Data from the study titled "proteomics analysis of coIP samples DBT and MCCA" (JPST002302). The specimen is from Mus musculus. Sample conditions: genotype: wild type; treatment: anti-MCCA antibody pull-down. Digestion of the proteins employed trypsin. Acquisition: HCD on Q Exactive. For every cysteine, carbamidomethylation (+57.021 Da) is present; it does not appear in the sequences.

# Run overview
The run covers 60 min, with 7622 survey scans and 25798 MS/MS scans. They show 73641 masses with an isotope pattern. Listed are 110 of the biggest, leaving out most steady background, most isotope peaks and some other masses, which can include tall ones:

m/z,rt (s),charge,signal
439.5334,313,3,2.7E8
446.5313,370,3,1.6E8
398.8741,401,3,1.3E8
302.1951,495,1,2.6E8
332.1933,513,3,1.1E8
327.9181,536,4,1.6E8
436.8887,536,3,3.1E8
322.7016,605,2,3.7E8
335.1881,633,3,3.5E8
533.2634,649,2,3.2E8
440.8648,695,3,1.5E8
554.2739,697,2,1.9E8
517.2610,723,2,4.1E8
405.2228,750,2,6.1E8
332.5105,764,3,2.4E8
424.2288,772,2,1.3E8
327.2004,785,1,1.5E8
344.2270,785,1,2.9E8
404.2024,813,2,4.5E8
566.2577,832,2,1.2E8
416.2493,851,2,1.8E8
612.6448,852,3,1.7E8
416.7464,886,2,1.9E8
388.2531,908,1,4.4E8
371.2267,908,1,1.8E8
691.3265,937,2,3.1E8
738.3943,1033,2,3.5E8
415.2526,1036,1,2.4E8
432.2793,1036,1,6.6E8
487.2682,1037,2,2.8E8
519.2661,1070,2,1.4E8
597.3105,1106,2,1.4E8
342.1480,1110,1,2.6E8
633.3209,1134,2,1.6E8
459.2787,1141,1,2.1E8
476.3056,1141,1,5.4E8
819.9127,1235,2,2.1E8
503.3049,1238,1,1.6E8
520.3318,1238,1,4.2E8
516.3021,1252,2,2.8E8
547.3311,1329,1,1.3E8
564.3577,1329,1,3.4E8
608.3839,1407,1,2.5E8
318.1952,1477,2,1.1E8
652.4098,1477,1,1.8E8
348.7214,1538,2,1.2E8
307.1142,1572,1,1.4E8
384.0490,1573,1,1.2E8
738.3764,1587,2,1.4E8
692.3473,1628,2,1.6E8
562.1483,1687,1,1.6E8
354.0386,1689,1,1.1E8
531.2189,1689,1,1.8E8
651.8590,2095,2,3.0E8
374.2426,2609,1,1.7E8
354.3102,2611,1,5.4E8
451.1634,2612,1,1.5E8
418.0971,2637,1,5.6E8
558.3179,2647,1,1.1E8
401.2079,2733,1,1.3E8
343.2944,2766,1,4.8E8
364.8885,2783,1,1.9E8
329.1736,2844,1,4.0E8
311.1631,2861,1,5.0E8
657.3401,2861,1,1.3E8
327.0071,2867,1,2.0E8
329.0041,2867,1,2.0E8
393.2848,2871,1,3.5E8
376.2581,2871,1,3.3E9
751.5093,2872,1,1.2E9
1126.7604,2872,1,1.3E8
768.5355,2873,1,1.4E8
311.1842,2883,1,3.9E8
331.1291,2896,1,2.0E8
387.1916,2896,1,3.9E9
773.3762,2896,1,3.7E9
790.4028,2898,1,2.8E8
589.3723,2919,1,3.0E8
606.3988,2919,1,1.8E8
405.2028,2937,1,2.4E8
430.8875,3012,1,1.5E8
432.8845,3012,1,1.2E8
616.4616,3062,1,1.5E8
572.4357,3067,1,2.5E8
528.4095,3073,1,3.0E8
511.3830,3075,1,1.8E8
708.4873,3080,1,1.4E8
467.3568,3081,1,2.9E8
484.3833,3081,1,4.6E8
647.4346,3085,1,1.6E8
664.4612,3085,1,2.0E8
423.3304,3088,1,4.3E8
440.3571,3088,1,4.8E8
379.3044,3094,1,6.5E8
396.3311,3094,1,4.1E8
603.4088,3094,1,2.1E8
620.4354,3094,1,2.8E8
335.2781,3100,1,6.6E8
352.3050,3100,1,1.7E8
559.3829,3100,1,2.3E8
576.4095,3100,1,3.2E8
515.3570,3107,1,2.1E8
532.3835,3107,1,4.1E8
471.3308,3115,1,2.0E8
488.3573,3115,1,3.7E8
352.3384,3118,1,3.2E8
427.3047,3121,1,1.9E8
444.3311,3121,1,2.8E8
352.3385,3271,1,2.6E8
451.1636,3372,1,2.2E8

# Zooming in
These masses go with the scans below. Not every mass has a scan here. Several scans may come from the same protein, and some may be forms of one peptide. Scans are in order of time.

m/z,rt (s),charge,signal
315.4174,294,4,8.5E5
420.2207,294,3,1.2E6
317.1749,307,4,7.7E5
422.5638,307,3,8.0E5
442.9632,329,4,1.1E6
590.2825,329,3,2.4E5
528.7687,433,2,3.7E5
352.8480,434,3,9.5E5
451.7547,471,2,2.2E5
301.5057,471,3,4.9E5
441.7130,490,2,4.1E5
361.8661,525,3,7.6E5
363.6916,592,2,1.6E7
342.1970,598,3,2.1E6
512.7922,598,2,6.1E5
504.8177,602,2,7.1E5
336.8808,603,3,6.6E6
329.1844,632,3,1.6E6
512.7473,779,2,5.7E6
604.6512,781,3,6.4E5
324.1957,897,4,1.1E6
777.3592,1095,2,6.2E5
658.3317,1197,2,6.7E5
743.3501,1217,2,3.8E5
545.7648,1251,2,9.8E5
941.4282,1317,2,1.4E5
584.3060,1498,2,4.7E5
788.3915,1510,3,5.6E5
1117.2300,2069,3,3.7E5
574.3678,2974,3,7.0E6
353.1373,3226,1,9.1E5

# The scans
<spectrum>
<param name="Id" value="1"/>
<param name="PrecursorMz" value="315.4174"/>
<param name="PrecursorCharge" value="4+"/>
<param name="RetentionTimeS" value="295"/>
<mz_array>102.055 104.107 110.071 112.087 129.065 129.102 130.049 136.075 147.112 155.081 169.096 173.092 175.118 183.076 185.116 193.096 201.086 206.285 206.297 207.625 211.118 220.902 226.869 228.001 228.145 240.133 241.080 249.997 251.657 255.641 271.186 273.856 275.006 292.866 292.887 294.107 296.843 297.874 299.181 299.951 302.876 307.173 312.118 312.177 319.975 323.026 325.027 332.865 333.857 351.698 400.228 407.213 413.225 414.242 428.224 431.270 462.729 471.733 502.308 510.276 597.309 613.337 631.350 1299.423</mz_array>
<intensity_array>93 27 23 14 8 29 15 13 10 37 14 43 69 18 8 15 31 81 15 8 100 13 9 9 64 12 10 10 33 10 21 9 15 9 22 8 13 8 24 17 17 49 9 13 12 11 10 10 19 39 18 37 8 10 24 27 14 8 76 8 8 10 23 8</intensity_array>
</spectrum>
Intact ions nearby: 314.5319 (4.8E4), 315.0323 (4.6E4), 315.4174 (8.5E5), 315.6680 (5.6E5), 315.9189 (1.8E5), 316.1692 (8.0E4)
Best candidate: ARAEEAEAQKR
Reliability: 99%
Other possibilities: none
Labelled peaks:
| m/z | ion |
|---|---|
| 102.055 | E immonium |
| 502.308 | y(4)+ |
| 175.118 | y(1)+ |
| 228.145 | b(2)+ |
| 307.173 | y(5)-H2O++ |
| 173.092 | int. AE-CO |
| 351.698 | y(6)++ |
| 407.213 | y(7)-H2O++ |
| 251.657 | y(4)++ |
| 201.086 | int. AE |
| 431.270 | y(3)+ |
| 428.224 | b(4)+ |
| 299.181 | b(3)+ |
| 631.350 | y(5)+ |
| 271.186 | a(3)+ |
| 400.228 | a(4)+ |
| 183.076 | int. AE-H2O |
| 112.087 | R-NH3 immonium |
| 414.242 | y(3)-NH3+ |
| 613.337 | y(5)-H2O+ |
| 471.733 | y(8)-H2O++ |
| 207.625 | y(3)-NH3++ |

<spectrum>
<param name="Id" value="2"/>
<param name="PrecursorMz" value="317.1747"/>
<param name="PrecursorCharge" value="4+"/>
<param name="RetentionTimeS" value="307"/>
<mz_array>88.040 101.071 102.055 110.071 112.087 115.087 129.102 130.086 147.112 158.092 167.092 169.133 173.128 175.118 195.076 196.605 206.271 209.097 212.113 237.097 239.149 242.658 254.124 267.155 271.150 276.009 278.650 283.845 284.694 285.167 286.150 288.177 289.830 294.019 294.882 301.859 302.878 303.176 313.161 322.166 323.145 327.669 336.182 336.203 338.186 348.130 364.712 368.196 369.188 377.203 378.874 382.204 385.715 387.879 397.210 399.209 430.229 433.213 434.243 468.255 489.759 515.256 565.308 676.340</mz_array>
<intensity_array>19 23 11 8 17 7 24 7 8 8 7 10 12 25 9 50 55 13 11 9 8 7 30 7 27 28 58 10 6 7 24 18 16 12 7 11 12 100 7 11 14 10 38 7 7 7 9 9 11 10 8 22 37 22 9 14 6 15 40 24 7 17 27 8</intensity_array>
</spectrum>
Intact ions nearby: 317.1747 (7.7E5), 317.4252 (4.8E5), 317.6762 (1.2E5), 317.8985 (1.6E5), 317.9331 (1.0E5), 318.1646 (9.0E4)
Best candidate: NRQPVRPDQR
Reliability: 99%
Other possibilities: none
Labelled peaks:
| m/z | ion |
|---|---|
| 303.176 | y(2)+ |
| 434.243 | y(7)++ |
| 336.182 | y(5)++ |
| 385.715 | y(6)++ |
| 254.124 | b(2)-NH3+ |
| 271.150 | b(2)+ |
| 565.308 | int. PVRPD |
| 175.118 | y(1)+ |
| 468.255 | int. VRPD |
| 286.150 | y(2)-NH3+ |
| 101.071 | Q immonium |
| 88.040 | D immonium |
| 112.087 | R-NH3 immonium |
| 515.256 | y(4)+ |
| 289.830 | y(7)+++ |
| 399.209 | b(3)+ |
| 369.188 | int. RPD |
| 377.203 | y(6)-NH3++ |
| 327.669 | y(5)-NH3++ |
| 158.092 | y(1)-NH3+ |
| 489.759 | y(8)-NH3++ |
| 285.167 | y(2)-H2O+ |

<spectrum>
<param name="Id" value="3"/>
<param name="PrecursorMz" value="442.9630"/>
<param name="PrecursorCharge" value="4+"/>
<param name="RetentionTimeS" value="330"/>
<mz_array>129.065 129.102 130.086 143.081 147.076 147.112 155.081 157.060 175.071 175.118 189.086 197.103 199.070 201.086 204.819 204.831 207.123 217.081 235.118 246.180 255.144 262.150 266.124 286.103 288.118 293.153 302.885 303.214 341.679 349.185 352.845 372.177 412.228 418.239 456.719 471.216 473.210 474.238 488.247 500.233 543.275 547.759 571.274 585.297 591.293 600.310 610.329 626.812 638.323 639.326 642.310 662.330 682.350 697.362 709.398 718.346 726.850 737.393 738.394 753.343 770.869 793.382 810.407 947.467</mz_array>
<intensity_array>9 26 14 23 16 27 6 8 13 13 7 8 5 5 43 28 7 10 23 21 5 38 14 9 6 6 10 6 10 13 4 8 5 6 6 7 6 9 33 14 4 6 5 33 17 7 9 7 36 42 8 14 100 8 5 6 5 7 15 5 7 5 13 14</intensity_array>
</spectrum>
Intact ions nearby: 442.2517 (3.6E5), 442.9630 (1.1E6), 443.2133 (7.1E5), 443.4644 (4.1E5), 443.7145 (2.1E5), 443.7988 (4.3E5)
Best candidate: AASSEAAPHHQPPPESR
Reliability: 99%
Other possibilities: none
Labelled peaks:
| m/z | ion |
|---|---|
| 682.350 | y(6)+ |
| 262.150 | y(2)+ |
| 488.247 | y(4)+ |
| 585.297 | y(5)+ |
| 143.081 | b(2)+ |
| 591.293 | y(10)++ |
| 500.233 | int. PHHQ |
| 947.467 | y(8)+ |
| 662.330 | y(12)++ |
| 175.118 | y(1)+ |
| 810.407 | y(7)+ |
| 341.679 | y(6)++ |
| 474.238 | y(8)++ |
| 372.177 | int. PHH |
| 626.812 | y(11)++ |
| 471.216 | y(4)-NH3+ |
| 288.118 | int. SEA |
| 293.153 | y(5)++ |
| 726.850 | y(13)++ |
| 793.382 | y(7)-NH3+ |

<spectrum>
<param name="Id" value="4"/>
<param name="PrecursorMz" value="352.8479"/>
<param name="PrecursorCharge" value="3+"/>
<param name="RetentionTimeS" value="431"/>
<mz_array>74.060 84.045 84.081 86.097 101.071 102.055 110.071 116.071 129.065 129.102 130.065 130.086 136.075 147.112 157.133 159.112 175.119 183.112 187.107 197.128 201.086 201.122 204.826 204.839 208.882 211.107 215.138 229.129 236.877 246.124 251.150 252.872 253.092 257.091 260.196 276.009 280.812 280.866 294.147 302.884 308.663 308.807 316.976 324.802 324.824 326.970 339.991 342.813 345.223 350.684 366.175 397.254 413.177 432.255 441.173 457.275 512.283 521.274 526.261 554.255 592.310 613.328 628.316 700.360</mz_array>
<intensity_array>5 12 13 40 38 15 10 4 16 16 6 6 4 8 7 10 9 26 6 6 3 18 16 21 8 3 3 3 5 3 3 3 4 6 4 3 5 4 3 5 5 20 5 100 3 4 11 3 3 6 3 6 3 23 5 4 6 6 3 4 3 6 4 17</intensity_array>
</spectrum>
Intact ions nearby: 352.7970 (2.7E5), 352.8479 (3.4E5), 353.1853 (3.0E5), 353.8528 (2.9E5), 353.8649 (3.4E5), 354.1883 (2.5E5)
Best candidate: GAEVSTDHLK
Reliability: 99%
Other possibilities: none
Labelled peaks:
| m/z | ion |
|---|---|
| 86.097 | L/I immonium |
| 101.071 | a(2)+ |
| 700.360 | y(6)+ |
| 129.065 | b(2)+ |
| 129.102 | y(1)-H2O+ |
| 102.055 | E immonium |
| 84.081 | K-NH3 immonium |
| 84.045 | E-H2O immonium |
| 110.071 | H immonium |
| 147.112 | y(1)+ |
| 512.283 | y(4)+ |
| 130.086 | y(1)-NH3+ |
| 350.684 | y(6)++ |
| 613.328 | y(5)+ |
| 397.254 | y(3)+ |
| 441.173 | int. STDH |
| 74.060 | y(1)++ |
| 260.196 | y(2)+ |
| 366.175 | int. DHL |

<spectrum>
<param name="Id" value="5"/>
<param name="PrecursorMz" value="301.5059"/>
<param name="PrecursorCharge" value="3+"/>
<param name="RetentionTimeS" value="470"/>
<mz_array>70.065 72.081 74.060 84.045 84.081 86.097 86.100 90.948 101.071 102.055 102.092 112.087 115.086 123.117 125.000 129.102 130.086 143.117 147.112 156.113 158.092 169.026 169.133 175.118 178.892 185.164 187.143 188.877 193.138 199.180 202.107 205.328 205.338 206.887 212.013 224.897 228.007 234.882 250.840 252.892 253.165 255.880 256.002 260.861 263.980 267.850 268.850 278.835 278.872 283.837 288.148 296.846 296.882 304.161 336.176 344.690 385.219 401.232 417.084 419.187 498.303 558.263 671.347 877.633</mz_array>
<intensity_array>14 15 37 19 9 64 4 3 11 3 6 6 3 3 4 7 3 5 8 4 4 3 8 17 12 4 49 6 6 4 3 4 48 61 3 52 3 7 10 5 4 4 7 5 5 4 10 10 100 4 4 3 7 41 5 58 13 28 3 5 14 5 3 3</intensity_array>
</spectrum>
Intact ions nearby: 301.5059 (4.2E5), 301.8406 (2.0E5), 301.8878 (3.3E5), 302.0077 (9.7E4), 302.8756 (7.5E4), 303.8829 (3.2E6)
Best candidate: TLLRDER
Reliability: 99%
Other possibilities: none
Labelled peaks:
| m/z | ion |
|---|---|
| 86.097 | L/I immonium |
| 344.690 | y(5)++ |
| 187.143 | a(2)+ |
| 304.161 | y(2)+ |
| 74.060 | a(1)+ |
| 401.232 | y(6)++ |
| 84.045 | E-H2O immonium |
| 175.118 | y(1)+ |
| 498.303 | int. LLRD |
| 385.219 | int. LRD |
| 112.087 | R-NH3 immonium |
| 558.263 | y(4)-NH3+ |
| 419.187 | y(3)+ |
| 336.176 | y(5)-NH3++ |
| 288.148 | y(4)++ |
| 158.092 | y(1)-NH3+ |
| 102.055 | E immonium |
| 671.347 | y(5)-NH3+ |

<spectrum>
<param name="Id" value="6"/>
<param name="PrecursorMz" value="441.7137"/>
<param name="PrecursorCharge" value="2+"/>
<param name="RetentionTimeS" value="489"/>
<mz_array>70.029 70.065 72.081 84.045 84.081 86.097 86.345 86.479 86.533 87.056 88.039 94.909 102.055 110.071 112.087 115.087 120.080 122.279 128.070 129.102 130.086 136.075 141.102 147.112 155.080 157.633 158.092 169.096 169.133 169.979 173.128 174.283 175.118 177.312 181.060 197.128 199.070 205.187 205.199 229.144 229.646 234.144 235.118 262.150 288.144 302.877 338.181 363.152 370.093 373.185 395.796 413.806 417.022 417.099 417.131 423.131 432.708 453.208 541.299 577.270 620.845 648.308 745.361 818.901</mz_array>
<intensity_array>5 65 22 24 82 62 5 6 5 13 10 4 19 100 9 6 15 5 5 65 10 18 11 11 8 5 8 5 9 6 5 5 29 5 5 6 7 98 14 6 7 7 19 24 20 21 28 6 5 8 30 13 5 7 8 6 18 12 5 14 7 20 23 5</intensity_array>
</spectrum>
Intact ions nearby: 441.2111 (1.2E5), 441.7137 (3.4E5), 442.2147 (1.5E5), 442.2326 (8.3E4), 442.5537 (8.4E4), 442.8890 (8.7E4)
Best candidate: HPAWESR
Reliability: 95%
Other possibilities: none
Labelled peaks:
| m/z | ion |
|---|---|
| 110.071 | H immonium |
| 70.065 | P immonium |
| 175.118 | y(1)+ |
| 84.045 | E-H2O immonium |
| 262.150 | y(2)+ |
| 745.361 | y(6)+ |
| 648.308 | y(5)+ |
| 288.144 | b(3)-H2O+ |
| 102.055 | E immonium |
| 235.118 | b(2)+ |
| 432.708 | parent-H2O++ |
| 577.270 | y(4)+ |
| 112.087 | R-NH3 immonium |
| 158.092 | y(1)-NH3+ |
| 373.185 | y(6)++ |

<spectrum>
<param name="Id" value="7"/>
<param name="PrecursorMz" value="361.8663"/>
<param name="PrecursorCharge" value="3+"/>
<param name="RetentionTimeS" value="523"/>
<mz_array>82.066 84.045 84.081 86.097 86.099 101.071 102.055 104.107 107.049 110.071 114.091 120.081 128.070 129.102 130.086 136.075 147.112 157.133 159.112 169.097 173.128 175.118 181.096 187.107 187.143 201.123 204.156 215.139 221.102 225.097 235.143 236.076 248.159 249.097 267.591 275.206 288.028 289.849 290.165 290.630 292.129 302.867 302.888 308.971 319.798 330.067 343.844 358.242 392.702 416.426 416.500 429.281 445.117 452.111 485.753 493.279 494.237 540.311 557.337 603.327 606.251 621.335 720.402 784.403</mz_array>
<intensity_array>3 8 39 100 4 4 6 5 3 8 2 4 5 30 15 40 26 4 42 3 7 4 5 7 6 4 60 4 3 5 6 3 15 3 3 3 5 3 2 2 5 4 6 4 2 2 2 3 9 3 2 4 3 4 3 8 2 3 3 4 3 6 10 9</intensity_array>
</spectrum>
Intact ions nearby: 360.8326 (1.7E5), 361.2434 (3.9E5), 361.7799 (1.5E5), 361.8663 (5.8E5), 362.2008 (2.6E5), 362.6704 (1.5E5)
Best candidate: LSVYQAM[Oxidation]KK
Reliability: 99%
Other possibilities: none
Labelled peaks:
| m/z | ion |
|---|---|
| 86.097 | L/I immonium |
| 136.075 | Y immonium |
| 84.081 | K-NH3 immonium |
| 129.102 | y(1)-H2O+ |
| 147.112 | y(1)+ |
| 130.086 | y(1)-NH3+ |
| 720.402 | y(6)-CH4SO+ |
| 392.702 | y(6)++ |
| 784.403 | y(6)+ |
| 493.279 | y(4)+ |
| 84.045 | Q-NH3 immonium |
| 173.128 | a(2)+ |
| 621.335 | y(5)+ |
| 101.071 | Q immonium |
| 201.123 | b(2)+ |
| 429.281 | y(4)-CH4SO+ |
| 485.753 | y(8)++ |
| 275.206 | y(2)+ |
| 557.337 | y(5)-CH4SO+ |
| 358.242 | y(3)-CH4SO+ |

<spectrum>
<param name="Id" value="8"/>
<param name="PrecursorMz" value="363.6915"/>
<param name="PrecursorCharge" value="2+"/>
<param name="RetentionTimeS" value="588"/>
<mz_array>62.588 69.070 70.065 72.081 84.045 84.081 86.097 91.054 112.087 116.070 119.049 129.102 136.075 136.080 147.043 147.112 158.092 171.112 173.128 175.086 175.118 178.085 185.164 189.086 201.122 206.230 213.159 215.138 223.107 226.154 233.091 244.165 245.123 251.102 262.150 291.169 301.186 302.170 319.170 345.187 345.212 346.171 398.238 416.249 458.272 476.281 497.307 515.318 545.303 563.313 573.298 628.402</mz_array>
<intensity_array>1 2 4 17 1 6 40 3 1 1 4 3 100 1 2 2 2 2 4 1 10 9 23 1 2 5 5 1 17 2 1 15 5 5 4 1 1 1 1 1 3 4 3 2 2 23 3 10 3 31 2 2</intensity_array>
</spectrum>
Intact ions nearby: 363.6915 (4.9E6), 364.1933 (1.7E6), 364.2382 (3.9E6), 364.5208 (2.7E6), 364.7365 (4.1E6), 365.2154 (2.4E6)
Best candidate: EPQAGPK
Reliability: 30%
Other possibilities: none
Labelled peaks:
| m/z | ion |
|---|---|
| 244.165 | y(2)+ |
| 84.081 | K-NH3 immonium |
| 70.065 | P immonium |
| 129.102 | y(1)-H2O+ |
| 226.154 | y(2)-H2O+ |
| 147.112 | y(1)+ |
| 84.045 | E-H2O immonium |
| 301.186 | y(3)+ |

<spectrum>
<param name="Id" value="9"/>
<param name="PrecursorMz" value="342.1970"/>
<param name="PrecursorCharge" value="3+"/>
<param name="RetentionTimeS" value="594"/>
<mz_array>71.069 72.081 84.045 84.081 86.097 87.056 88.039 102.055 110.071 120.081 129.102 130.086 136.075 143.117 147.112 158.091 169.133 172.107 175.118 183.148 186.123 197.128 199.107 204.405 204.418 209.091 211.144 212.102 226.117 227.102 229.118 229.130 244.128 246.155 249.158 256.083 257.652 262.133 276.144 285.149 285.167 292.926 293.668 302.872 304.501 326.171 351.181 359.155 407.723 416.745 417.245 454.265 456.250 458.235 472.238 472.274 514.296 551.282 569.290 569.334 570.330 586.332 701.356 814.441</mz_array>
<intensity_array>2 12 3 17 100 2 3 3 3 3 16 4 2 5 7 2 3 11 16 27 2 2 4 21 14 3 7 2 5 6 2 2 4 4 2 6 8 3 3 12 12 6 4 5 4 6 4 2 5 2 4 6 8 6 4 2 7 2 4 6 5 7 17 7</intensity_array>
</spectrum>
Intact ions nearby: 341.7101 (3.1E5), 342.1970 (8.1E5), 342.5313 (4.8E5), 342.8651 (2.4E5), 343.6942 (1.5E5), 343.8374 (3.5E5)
Best candidate: LPLDKDPAR
Reliability: 99%
Other possibilities: none
Labelled peaks:
| m/z | ion |
|---|---|
| 86.097 | L/I immonium |
| 183.148 | a(2)+ |
| 701.356 | y(6)+ |
| 84.081 | K-NH3 immonium |
| 175.118 | y(1)+ |
| 172.107 | y(3)++ |
| 456.250 | y(8)++ |
| 211.144 | b(2)+ |
| 586.332 | y(5)+ |
| 814.441 | y(7)+ |
| 458.235 | y(4)+ |
| 326.171 | int. PLD |
| 454.265 | int. PLDK |
| 407.723 | y(7)++ |
| 304.501 | y(8)+++ |
| 244.128 | int. DK |
| 351.181 | y(6)++ |
| 246.155 | y(2)+ |
| 293.668 | y(5)++ |
| 472.238 | int. LDKD |
| 569.290 | int. PLDKD |
| 88.039 | D immonium |
| 229.130 | y(2)-NH3+ |
| 359.155 | int. DKD |
| 229.118 | int. LD |
| 158.091 | y(1)-NH3+ |

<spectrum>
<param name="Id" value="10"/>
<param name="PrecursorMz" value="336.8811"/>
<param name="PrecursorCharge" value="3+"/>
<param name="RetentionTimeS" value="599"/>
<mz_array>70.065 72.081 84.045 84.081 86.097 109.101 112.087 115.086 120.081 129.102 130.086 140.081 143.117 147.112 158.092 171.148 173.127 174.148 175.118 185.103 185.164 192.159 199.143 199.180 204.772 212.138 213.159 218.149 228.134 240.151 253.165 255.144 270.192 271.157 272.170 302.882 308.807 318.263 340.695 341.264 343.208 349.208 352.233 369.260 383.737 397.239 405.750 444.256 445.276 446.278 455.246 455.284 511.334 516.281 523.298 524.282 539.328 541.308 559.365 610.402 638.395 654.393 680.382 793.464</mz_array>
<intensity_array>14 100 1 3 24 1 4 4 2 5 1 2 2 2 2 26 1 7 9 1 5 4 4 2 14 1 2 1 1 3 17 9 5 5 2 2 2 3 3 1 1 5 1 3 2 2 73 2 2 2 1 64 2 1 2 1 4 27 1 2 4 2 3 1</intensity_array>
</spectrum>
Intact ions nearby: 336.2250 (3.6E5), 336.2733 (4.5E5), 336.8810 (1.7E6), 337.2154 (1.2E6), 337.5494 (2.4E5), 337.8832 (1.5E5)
Best candidate: VVLRPTAPR
Reliability: 99%
Other possibilities: none
Labelled peaks:
| m/z | ion |
|---|---|
| 72.081 | V immonium |
| 405.750 | y(7)++ |
| 455.284 | y(8)++ |
| 541.308 | y(5)+ |
| 171.148 | a(2)+ |
| 86.097 | L/I immonium |
| 70.065 | P immonium |
| 175.118 | y(1)+ |
| 255.144 | y(2)-NH3+ |
| 270.192 | int. LR |
| 185.164 | int. VL-CO |
| 271.157 | y(5)++ |
| 349.208 | y(6)++ |
| 112.087 | R-NH3 immonium |
| 199.143 | b(2)+ |
| 369.260 | int. VLR |
| 680.382 | y(6)-NH3+ |
| 340.695 | y(6)-NH3++ |
| 272.170 | y(2)+ |
| 444.256 | y(4)+ |
| 446.278 | y(8)-H2O++ |
| 158.092 | y(1)-NH3+ |
| 213.159 | int. VL |
| 523.298 | y(5)-H2O+ |
| 397.239 | y(7)-NH3++ |
| 793.464 | y(7)-NH3+ |
| 343.208 | y(3)+ |
| 524.282 | y(5)-NH3+ |

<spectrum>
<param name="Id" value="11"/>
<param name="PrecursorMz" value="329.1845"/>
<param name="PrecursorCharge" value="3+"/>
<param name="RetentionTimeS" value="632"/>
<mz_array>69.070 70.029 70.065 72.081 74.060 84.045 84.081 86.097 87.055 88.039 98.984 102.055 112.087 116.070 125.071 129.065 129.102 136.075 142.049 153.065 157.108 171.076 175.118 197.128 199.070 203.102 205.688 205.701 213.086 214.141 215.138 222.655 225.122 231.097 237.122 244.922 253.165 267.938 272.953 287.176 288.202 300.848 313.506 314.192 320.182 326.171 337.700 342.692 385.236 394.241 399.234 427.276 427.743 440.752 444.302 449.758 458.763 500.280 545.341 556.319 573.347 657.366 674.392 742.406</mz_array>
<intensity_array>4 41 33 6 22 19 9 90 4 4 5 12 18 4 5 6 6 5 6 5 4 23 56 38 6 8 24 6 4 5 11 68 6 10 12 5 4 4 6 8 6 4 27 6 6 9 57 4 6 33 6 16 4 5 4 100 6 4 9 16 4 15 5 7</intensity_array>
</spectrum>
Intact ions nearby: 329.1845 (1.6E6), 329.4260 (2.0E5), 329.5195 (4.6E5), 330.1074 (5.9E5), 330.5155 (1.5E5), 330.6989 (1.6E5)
Best candidate: [Delta:H(2)C(2)]-DAVETRLR
Reliability: 45%
Other possibilities: [Delta:H(2)C(2)]-DAVTERLR - 40%
Labelled peaks (best match):
| m/z | ion |
|---|---|
| 86.097 | L/I immonium |
| 222.655 | y(3)++ |
| 337.700 | y(5)++ |
| 175.118 | y(1)+ |
| 74.060 | T immonium |
| 84.045 | E-H2O immonium |
| 112.087 | R-NH3 immonium |
| 427.276 | y(3)-NH3+ |
| 657.366 | y(5)-NH3+ |
| 102.055 | E immonium |
| 142.049 | b(1)+ |
| 72.081 | V immonium |
| 288.202 | y(2)+ |
| 214.141 | y(3)-NH3++ |
| 674.392 | y(5)+ |
| 88.039 | D immonium |
| 444.302 | y(3)+ |
| 157.108 | y(1)-H2O+ |
| 213.086 | b(2)+ |
| 500.280 | int. ETRL |

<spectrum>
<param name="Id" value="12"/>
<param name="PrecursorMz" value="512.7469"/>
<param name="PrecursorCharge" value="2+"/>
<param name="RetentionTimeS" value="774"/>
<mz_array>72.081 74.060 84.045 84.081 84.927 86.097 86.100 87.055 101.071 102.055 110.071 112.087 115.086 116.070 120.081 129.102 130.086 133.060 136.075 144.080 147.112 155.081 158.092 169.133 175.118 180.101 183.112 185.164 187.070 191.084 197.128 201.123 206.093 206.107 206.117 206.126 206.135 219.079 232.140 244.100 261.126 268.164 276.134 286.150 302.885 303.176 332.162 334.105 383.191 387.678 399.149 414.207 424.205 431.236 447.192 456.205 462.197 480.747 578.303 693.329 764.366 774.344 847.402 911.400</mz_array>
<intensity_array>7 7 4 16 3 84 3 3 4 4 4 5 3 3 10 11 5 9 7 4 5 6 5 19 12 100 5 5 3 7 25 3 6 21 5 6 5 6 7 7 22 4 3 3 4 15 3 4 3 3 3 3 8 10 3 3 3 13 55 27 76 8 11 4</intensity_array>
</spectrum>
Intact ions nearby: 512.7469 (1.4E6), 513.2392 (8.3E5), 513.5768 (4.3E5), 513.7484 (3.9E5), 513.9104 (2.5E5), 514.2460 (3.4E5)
Best candidate: LM[Oxidation]ADFQAGR
Reliability: 99%
Other possibilities: none
Labelled peaks:
| m/z | ion |
|---|---|
| 86.097 | L/I immonium |
| 764.366 | y(7)+ |
| 578.303 | y(5)+ |
| 693.329 | y(6)+ |
| 197.128 | b(2)-CH4SO+ |
| 261.126 | b(2)+ |
| 303.176 | y(3)+ |
| 480.747 | parent-CH4SO++ |
| 175.118 | y(1)+ |
| 847.402 | y(8)-CH4SO+ |
| 120.081 | F immonium |
| 431.236 | y(4)+ |
| 424.205 | y(8)-CH4SO++ |
| 232.140 | y(2)+ |
| 191.084 | int. M[Oxidation]A-CO |
| 219.079 | int. M[Oxidation]A |
| 112.087 | R-NH3 immonium |
| 158.092 | y(1)-NH3+ |
| 334.105 | int. M[Oxidation]AD |
| 101.071 | Q immonium |
| 911.400 | y(8)+ |
| 84.045 | Q-NH3 immonium |
| 268.164 | b(3)-CH4SO+ |
| 332.162 | b(3)+ |
| 456.205 | y(8)++ |
| 286.150 | y(3)-NH3+ |
| 462.197 | int. ADFQ |
| 447.192 | b(4)+ |
| 414.207 | y(4)-NH3+ |
| 187.070 | int. AD |
| 276.134 | int. FQ |
| 383.191 | b(4)-CH4SO+ |

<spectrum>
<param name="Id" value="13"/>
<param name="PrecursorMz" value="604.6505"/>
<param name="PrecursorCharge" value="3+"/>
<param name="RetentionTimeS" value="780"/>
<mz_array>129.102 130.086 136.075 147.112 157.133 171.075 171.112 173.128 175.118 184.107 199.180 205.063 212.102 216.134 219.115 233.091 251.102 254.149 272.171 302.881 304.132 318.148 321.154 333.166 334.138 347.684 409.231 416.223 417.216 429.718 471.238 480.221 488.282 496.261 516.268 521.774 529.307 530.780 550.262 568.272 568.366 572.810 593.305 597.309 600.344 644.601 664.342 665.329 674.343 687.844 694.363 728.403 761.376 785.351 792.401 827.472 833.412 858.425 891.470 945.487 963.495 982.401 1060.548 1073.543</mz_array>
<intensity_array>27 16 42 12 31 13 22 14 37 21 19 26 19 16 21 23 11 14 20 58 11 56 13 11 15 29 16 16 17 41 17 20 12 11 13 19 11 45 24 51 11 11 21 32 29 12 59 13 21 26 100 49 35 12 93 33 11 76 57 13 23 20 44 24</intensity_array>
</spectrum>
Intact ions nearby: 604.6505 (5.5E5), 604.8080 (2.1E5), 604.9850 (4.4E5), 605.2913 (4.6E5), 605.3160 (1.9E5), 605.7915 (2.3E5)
Best candidate: ALPGPSTQPPATPTSPHR
Reliability: 90%
Other possibilities: none
Labelled peaks:
| m/z | ion |
|---|---|
| 694.363 | y(6)+ |
| 568.272 | int. PGPSTQ |
| 530.780 | y(10)++ |
| 1060.548 | y(10)+ |
| 175.118 | y(1)+ |
| 597.309 | y(5)+ |
| 157.133 | a(2)+ |
| 347.684 | y(6)++ |
| 963.495 | y(9)+ |
| 521.774 | y(10)-H2O++ |
| 409.231 | y(3)+ |
| 945.487 | y(9)-H2O+ |
| 496.261 | y(4)+ |
Apparently also in the isolation window: LGM[Oxidation]VQAIM[Oxidation]SAR, 2+, precursor 604.81. Ions: b(2)+ 171.112, b(3)+ 318.148, b(4)+ 417.216, y(4)+ 480.221, y(5)+ 593.305, y(6)+ 664.342, y(7)+ 792.401, y(8)+ 891.470

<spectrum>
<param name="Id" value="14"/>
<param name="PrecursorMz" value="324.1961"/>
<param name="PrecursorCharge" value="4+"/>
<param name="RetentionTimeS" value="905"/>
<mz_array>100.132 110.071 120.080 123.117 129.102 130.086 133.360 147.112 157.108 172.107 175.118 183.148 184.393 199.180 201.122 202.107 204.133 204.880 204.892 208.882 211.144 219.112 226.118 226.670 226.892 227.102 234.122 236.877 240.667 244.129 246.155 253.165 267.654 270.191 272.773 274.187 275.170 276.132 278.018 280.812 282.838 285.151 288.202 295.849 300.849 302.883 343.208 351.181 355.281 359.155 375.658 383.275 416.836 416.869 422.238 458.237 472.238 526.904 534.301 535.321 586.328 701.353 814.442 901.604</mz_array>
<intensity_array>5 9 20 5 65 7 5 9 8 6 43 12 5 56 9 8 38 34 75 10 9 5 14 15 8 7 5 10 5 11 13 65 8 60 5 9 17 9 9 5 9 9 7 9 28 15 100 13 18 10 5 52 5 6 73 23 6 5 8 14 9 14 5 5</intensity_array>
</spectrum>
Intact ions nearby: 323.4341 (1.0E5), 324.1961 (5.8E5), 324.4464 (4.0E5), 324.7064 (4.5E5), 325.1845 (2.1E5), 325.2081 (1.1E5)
Compared with scan 9, the neutral mass is about 269.19 Da heavier. Recurring here: that scan's y(1)+, y(2)+, y(3)++, y(4)+, y(5)+, y(6)+, y(6)++ and y(7)+.
Best candidate: LRLPLDKDPAR
Reliability: 99%
Other possibilities: none
Labelled peaks:
| m/z | ion |
|---|---|
| 343.208 | y(3)+ |
| 253.165 | b(2)-NH3+ |
| 270.191 | b(2)+ |
| 383.275 | b(3)+ |
| 175.118 | y(1)+ |
| 458.237 | y(4)+ |
| 355.281 | a(3)+ |
| 701.353 | y(6)+ |
| 351.181 | y(6)++ |
| 246.155 | y(2)+ |
| 359.155 | int. DKD |
| 285.151 | y(5)-NH3++ |
| 586.328 | y(5)+ |
| 157.108 | y(1)-H2O+ |
| 288.202 | b(5)-H2O++ |
| 472.238 | int. LDKD |
| 172.107 | y(3)++ |
| 240.667 | b(4)++ |
| 814.442 | y(7)+ |

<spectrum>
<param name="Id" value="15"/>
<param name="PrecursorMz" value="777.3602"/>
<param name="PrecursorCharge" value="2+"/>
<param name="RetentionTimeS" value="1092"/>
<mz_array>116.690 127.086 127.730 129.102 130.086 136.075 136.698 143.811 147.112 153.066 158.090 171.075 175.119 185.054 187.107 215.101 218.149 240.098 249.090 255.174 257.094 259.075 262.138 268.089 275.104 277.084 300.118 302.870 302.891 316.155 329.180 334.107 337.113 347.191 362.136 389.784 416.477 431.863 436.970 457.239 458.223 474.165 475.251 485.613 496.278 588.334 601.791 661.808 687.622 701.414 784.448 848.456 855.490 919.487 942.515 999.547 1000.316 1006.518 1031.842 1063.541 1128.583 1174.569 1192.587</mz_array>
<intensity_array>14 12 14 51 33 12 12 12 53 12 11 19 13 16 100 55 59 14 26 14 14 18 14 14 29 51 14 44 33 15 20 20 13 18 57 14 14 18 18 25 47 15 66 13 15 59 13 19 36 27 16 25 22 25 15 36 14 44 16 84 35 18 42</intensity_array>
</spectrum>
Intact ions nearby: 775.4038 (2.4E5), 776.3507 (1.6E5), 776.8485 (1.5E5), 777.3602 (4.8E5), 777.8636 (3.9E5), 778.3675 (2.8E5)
Best candidate: DVM[Oxidation]EGSAM[Oxidation]LIQEAK
Reliability: 99%
Other possibilities: none
Labelled peaks:
| m/z | ion |
|---|---|
| 187.107 | a(2)+ |
| 1063.541 | y(10)+ |
| 475.251 | y(4)+ |
| 588.334 | y(5)+ |
| 218.149 | y(2)+ |
| 362.136 | b(3)+ |
| 215.101 | b(2)+ |
| 147.112 | y(1)+ |
| 129.102 | y(1)-H2O+ |
| 277.084 | int. M[Oxidation]E |
| 458.223 | y(4)-NH3+ |
| 1006.518 | y(9)+ |
| 1192.587 | y(11)+ |
| 999.547 | y(10)-CH4SO+ |
| 1128.583 | y(11)-CH4SO+ |
| 130.086 | y(1)-NH3+ |
| 701.414 | y(6)+ |
| 249.090 | int. M[Oxidation]E-CO |
| 919.487 | y(8)+ |
| 457.239 | y(4)-H2O+ |
| 848.456 | y(7)+ |
| 855.490 | y(8)-CH4SO+ |
| 329.180 | y(3)-H2O+ |
| 334.107 | int. M[Oxidation]EG |
| 347.191 | y(3)+ |
| 1174.569 | y(11)-H2O+ |
| 259.075 | int. M[Oxidation]E-H2O |
| 784.448 | y(7)-CH4SO+ |
| 942.515 | y(9)-CH4SO+ |

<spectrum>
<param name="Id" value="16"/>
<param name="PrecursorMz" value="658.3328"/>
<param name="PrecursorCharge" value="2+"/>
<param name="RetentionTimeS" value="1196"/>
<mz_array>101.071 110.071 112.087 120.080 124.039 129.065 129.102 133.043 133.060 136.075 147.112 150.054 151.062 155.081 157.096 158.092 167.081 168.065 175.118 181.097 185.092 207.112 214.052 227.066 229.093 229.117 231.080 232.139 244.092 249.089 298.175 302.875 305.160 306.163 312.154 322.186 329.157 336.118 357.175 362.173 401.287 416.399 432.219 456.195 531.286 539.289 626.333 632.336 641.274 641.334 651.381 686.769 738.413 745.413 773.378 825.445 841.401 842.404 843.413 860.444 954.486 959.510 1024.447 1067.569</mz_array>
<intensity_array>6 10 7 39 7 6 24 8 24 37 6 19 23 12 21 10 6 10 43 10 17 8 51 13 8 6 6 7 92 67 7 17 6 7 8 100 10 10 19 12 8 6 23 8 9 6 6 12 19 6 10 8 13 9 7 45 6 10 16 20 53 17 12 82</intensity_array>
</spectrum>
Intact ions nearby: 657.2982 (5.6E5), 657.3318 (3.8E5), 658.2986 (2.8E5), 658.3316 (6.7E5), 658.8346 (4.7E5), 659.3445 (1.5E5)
Best candidate: TM[Oxidation]LESSSYLIR
Reliability: 99%
Other possibilities: none
Labelled peaks:
| m/z | ion |
|---|---|
| 1067.569 | y(9)+ |
| 249.089 | b(2)+ |
| 954.486 | y(8)+ |
| 825.445 | y(7)+ |
| 175.118 | y(1)+ |
| 136.075 | Y immonium |
| 185.092 | b(2)-CH4SO+ |
| 738.413 | y(6)+ |
| 362.173 | b(3)+ |
| 651.381 | y(5)+ |
| 158.092 | y(1)-NH3+ |
| 401.287 | y(3)+ |
| 112.087 | R-NH3 immonium |
| 298.175 | b(3)-CH4SO+ |
| 231.080 | b(2)-H2O+ |
| 626.333 | parent-CH4SO++ |

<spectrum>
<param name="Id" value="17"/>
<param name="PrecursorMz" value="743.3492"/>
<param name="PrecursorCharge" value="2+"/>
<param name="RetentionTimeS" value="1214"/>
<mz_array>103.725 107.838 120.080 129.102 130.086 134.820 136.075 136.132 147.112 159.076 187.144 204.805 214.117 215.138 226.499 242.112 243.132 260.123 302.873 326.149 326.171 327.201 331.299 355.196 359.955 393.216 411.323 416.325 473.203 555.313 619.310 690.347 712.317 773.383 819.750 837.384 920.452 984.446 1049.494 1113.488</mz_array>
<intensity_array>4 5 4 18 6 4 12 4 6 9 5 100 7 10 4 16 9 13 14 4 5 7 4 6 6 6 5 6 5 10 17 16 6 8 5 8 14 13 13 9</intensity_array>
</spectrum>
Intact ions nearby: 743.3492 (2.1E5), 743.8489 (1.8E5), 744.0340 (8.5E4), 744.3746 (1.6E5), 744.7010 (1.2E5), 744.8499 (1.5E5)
Best candidate: TGTLEFM[Oxidation]APEM[Oxidation]VK
Reliability: 99%
Other possibilities: none
Labelled peaks:
| m/z | ion |
|---|---|
| 129.102 | y(1)-H2O+ |
| 619.310 | y(5)+ |
| 242.112 | b(3)-H2O+ |
| 690.347 | y(6)+ |
| 920.452 | y(8)-CH4SO+ |
| 984.446 | y(8)+ |
| 260.123 | b(3)+ |
| 1049.494 | y(9)-CH4SO+ |
| 555.313 | y(5)-CH4SO+ |
| 1113.488 | y(9)+ |
| 159.076 | b(2)+ |
| 773.383 | y(7)-CH4SO+ |
| 837.384 | y(7)+ |
| 130.086 | y(1)-NH3+ |
| 393.216 | y(3)+ |
| 355.196 | b(4)-H2O+ |
| 147.112 | y(1)+ |
| 473.203 | int. PEM[Oxidation]V |
| 120.080 | F immonium |

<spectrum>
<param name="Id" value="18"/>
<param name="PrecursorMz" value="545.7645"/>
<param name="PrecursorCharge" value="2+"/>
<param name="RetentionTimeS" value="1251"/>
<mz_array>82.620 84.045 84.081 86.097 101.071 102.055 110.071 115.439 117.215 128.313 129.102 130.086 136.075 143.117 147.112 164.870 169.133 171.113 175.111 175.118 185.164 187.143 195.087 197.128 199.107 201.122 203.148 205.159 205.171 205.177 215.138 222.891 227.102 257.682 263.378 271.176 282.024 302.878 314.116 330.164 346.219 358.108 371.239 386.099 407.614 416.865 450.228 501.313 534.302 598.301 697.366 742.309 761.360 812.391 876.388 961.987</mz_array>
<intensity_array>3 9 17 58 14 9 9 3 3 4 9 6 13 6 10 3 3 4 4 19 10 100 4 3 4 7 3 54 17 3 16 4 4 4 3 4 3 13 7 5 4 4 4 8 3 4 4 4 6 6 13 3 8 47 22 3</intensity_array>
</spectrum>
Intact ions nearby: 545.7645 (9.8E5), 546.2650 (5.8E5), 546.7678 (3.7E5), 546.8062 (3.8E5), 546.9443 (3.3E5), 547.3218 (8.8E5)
Best candidate: TLDYYM[Oxidation]LR
Reliability: 99%
Other possibilities: none
Labelled peaks:
| m/z | ion |
|---|---|
| 187.143 | a(2)+ |
| 86.097 | L/I immonium |
| 812.391 | y(6)-CH4SO+ |
| 876.388 | y(6)+ |
| 175.118 | y(1)+ |
| 215.138 | b(2)+ |
| 136.075 | Y immonium |
| 697.366 | y(5)-CH4SO+ |
| 761.360 | y(5)+ |
| 534.302 | y(4)-CH4SO+ |
| 598.301 | y(4)+ |
| 330.164 | b(3)+ |
| 271.176 | y(2)-NH3+ |
| 371.239 | y(3)-CH4SO+ |
| 197.128 | b(2)-H2O+ |

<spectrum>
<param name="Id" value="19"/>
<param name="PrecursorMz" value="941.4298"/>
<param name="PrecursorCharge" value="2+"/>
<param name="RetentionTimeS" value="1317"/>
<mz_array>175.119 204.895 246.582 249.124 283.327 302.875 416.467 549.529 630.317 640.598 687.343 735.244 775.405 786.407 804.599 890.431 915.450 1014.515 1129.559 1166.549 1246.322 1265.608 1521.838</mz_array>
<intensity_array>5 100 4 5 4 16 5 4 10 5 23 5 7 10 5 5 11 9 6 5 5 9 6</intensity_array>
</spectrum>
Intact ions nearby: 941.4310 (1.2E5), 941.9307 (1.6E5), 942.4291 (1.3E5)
Best candidate: FESIM[Oxidation]EDVEVGPGETAR
Reliability: 90%
Other possibilities: none
Labelled peaks:
| m/z | ion |
|---|---|
| 687.343 | y(7)+ |
| 915.450 | y(9)+ |
| 786.407 | y(8)+ |
| 630.317 | y(6)+ |
| 1014.515 | y(10)+ |
| 1129.559 | y(11)+ |
| 175.119 | y(1)+ |
| 249.124 | a(2)+ |

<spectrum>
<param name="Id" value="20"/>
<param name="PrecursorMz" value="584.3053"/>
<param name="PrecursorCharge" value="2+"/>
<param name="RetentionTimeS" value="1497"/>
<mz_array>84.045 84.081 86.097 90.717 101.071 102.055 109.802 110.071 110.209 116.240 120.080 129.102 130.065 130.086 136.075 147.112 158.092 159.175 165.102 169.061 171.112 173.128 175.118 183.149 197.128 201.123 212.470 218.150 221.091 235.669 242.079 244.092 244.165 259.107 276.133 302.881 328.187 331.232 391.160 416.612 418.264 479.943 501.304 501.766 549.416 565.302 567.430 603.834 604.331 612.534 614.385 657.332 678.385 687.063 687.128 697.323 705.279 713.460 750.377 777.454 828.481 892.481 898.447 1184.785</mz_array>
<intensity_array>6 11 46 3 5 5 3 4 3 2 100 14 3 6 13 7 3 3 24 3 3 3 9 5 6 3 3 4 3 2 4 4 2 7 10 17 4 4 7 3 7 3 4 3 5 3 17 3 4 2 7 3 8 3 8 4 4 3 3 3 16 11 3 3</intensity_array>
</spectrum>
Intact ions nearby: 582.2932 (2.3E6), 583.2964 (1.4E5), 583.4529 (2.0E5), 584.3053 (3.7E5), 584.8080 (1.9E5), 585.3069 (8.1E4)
Best candidate: FQDVLM[Oxidation]SLAK
Reliability: 99%
Other possibilities: none
Labelled peaks:
| m/z | ion |
|---|---|
| 120.080 | F immonium |
| 86.097 | L/I immonium |
| 828.481 | y(8)-CH4SO+ |
| 129.102 | y(1)-H2O+ |
| 84.081 | K-NH3 immonium |
| 892.481 | y(8)+ |
| 276.133 | b(2)+ |
| 678.385 | y(6)+ |
| 614.385 | y(6)-CH4SO+ |
| 147.112 | y(1)+ |
| 391.160 | b(3)+ |
| 259.107 | b(2)-NH3+ |
| 418.264 | y(4)+ |
| 130.086 | y(1)-NH3+ |
| 84.045 | Q-NH3 immonium |
| 101.071 | Q immonium |
| 501.304 | y(5)-CH4SO+ |
| 328.187 | int. DVL |
| 218.150 | y(2)+ |
| 331.232 | y(3)+ |
| 244.092 | int. QD |
| 501.766 | y(9)-H2O++ |
| 565.302 | y(5)+ |
| 201.123 | y(2)-NH3+ |
| 777.454 | y(7)+ |

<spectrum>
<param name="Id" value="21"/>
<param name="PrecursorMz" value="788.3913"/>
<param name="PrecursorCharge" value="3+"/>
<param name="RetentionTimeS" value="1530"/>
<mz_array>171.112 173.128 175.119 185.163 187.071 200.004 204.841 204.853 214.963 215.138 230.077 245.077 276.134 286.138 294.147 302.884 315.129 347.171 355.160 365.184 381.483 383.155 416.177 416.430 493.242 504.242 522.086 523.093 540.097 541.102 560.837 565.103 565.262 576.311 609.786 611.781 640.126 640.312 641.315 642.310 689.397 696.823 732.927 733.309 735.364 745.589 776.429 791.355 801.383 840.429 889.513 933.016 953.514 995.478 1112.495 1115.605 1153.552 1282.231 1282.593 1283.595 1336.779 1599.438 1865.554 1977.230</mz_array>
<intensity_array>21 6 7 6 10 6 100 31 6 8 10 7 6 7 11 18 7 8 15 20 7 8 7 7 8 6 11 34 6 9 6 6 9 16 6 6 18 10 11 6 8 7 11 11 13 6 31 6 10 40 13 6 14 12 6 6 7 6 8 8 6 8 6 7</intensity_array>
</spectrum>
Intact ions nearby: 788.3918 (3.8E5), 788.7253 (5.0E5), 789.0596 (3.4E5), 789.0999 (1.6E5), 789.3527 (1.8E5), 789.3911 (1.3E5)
Best candidate: AVTGYKDPYTGEQISLFQAM[Oxidation]K
Reliability: 99%
Other possibilities: none
Labelled peaks:
| m/z | ion |
|---|---|
| 840.429 | y(7)+ |
| 776.429 | y(7)-CH4SO+ |
| 171.112 | b(2)+ |
| 365.184 | y(3)+ |
| 576.311 | y(5)-CH4SO+ |
| 953.514 | y(8)+ |
| 889.513 | y(8)-CH4SO+ |
| 735.364 | b(7)+ |
| 995.478 | b(9)+ |
| 294.147 | y(2)+ |
| 640.312 | y(5)+ |
| 1283.595 | b(12)+ iso1 |
| 689.397 | y(6)-CH4SO+ |
| 1282.593 | b(12)+ |
| 493.242 | y(4)+ |
| 347.171 | y(3)-H2O+ |
| 1153.552 | b(11)+ |
| 315.129 | int. GEQ |
| 416.177 | int. TGEQ |
| 696.823 | b(13)-H2O++ |
| 504.242 | int. YKDP |

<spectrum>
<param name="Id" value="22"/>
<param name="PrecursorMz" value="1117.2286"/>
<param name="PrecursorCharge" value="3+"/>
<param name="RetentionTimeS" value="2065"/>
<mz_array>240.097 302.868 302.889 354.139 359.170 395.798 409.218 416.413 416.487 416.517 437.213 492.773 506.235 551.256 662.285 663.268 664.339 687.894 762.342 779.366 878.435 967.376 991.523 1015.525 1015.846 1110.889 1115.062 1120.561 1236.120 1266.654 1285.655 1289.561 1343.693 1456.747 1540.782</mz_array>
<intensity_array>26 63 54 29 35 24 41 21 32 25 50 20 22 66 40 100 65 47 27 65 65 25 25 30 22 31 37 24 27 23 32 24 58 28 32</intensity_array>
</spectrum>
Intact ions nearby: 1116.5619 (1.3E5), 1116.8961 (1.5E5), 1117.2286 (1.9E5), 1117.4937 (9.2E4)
Best candidate: LGEHNIDVLEGGEQFIDAEKIIRHPDYNK
Reliability: 90%
Other possibilities: none
Labelled peaks:
| m/z | ion |
|---|---|
| 551.256 | b(5)+ |
| 779.366 | b(7)+ |
| 664.339 | b(6)+ |
| 878.435 | b(8)+ |
| 437.213 | b(4)+ |
| 409.218 | a(4)+ |
| 762.342 | b(7)-NH3+ |
| 991.523 | b(9)+ |
| 1120.561 | b(10)+ |

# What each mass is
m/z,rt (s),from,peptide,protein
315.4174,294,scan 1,ARAEEAEAQKR,Plec
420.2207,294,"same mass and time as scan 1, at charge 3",ARAEEAEAQKR,Plec
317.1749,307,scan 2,NRQPVRPDQR,Speg
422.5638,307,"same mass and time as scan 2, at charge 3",NRQPVRPDQR,Speg
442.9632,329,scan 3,AASSEAAPHHQPPPESR,Speg
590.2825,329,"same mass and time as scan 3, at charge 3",AASSEAAPHHQPPPESR,Speg
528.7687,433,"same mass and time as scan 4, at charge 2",GAEVSTDHLK,Speg
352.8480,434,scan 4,GAEVSTDHLK,Speg
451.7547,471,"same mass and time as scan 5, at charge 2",TLLRDER,Tln2
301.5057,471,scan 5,TLLRDER,Tln2
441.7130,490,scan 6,HPAWESR,Speg
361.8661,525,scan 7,LSVYQAM[Oxidation]KK,Plec
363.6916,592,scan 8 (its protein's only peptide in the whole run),EPQAGPK (only a guess),"Uncharacterized protein (Q8BZY1), if the peptide is right (rests on one peptide)"
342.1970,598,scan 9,LPLDKDPAR,Plec
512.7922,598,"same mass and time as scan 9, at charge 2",LPLDKDPAR,Plec
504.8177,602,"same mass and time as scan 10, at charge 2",VVLRPTAPR,C4b
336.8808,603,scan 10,VVLRPTAPR,C4b
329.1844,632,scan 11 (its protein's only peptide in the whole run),[Delta:H(2)C(2)]-DAVETRLR (only a guess),"Coq9, if the peptide is right (rests on one peptide)"
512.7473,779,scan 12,LM[Oxidation]ADFQAGR,Plec
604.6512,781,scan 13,ALPGPSTQPPATPTSPHR,Speg
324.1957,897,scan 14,LRLPLDKDPAR,Plec
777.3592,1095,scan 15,DVM[Oxidation]EGSAM[Oxidation]LIQEAK,Tln2
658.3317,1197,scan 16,TM[Oxidation]LESSSYLIR,Tln2
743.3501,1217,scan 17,TGTLEFM[Oxidation]APEM[Oxidation]VK,Speg
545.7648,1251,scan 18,TLDYYM[Oxidation]LR,Tln2
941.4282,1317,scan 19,FESIM[Oxidation]EDVEVGPGETAR,Speg
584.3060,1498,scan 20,FQDVLM[Oxidation]SLAK,Tln2
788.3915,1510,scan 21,AVTGYKDPYTGEQISLFQAM[Oxidation]K,Plec
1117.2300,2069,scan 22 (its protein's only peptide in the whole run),LGEHNIDVLEGGEQFIDAEKIIRHPDYNK,RIKEN cDNA 1810009J06 gene (Q9CPN7) (rests on one peptide)
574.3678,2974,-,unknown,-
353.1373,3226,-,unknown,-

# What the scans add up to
- Scans 1, 7, 9, 12, 14 and 21: 6 peptides of Plectin (Plec, Q9QXS1). These scans cover residues 1152-1162, 1625-1635, 2917-2937, 3748-3756 and 4091-4099 of its 4691 residues.
- Scans 2, 3, 4, 6, 13, 17 and 19: 7 peptides of Striated muscle-specific serine/threonine-protein kinase (Speg, Q62407). These scans cover residues 323-340, 910-919, 1492-1508, 1865-1874, 2112-2128, 2429-2435 and 3117-3129 of its 3262 residues.
- Scans 5, 15, 16, 18 and 20: 5 peptides of Talin-2 (Tln2, Q71LX4). These scans cover residues 69-76, 152-158, 668-677, 1160-1173 and 1608-1618 of its 2375 residues.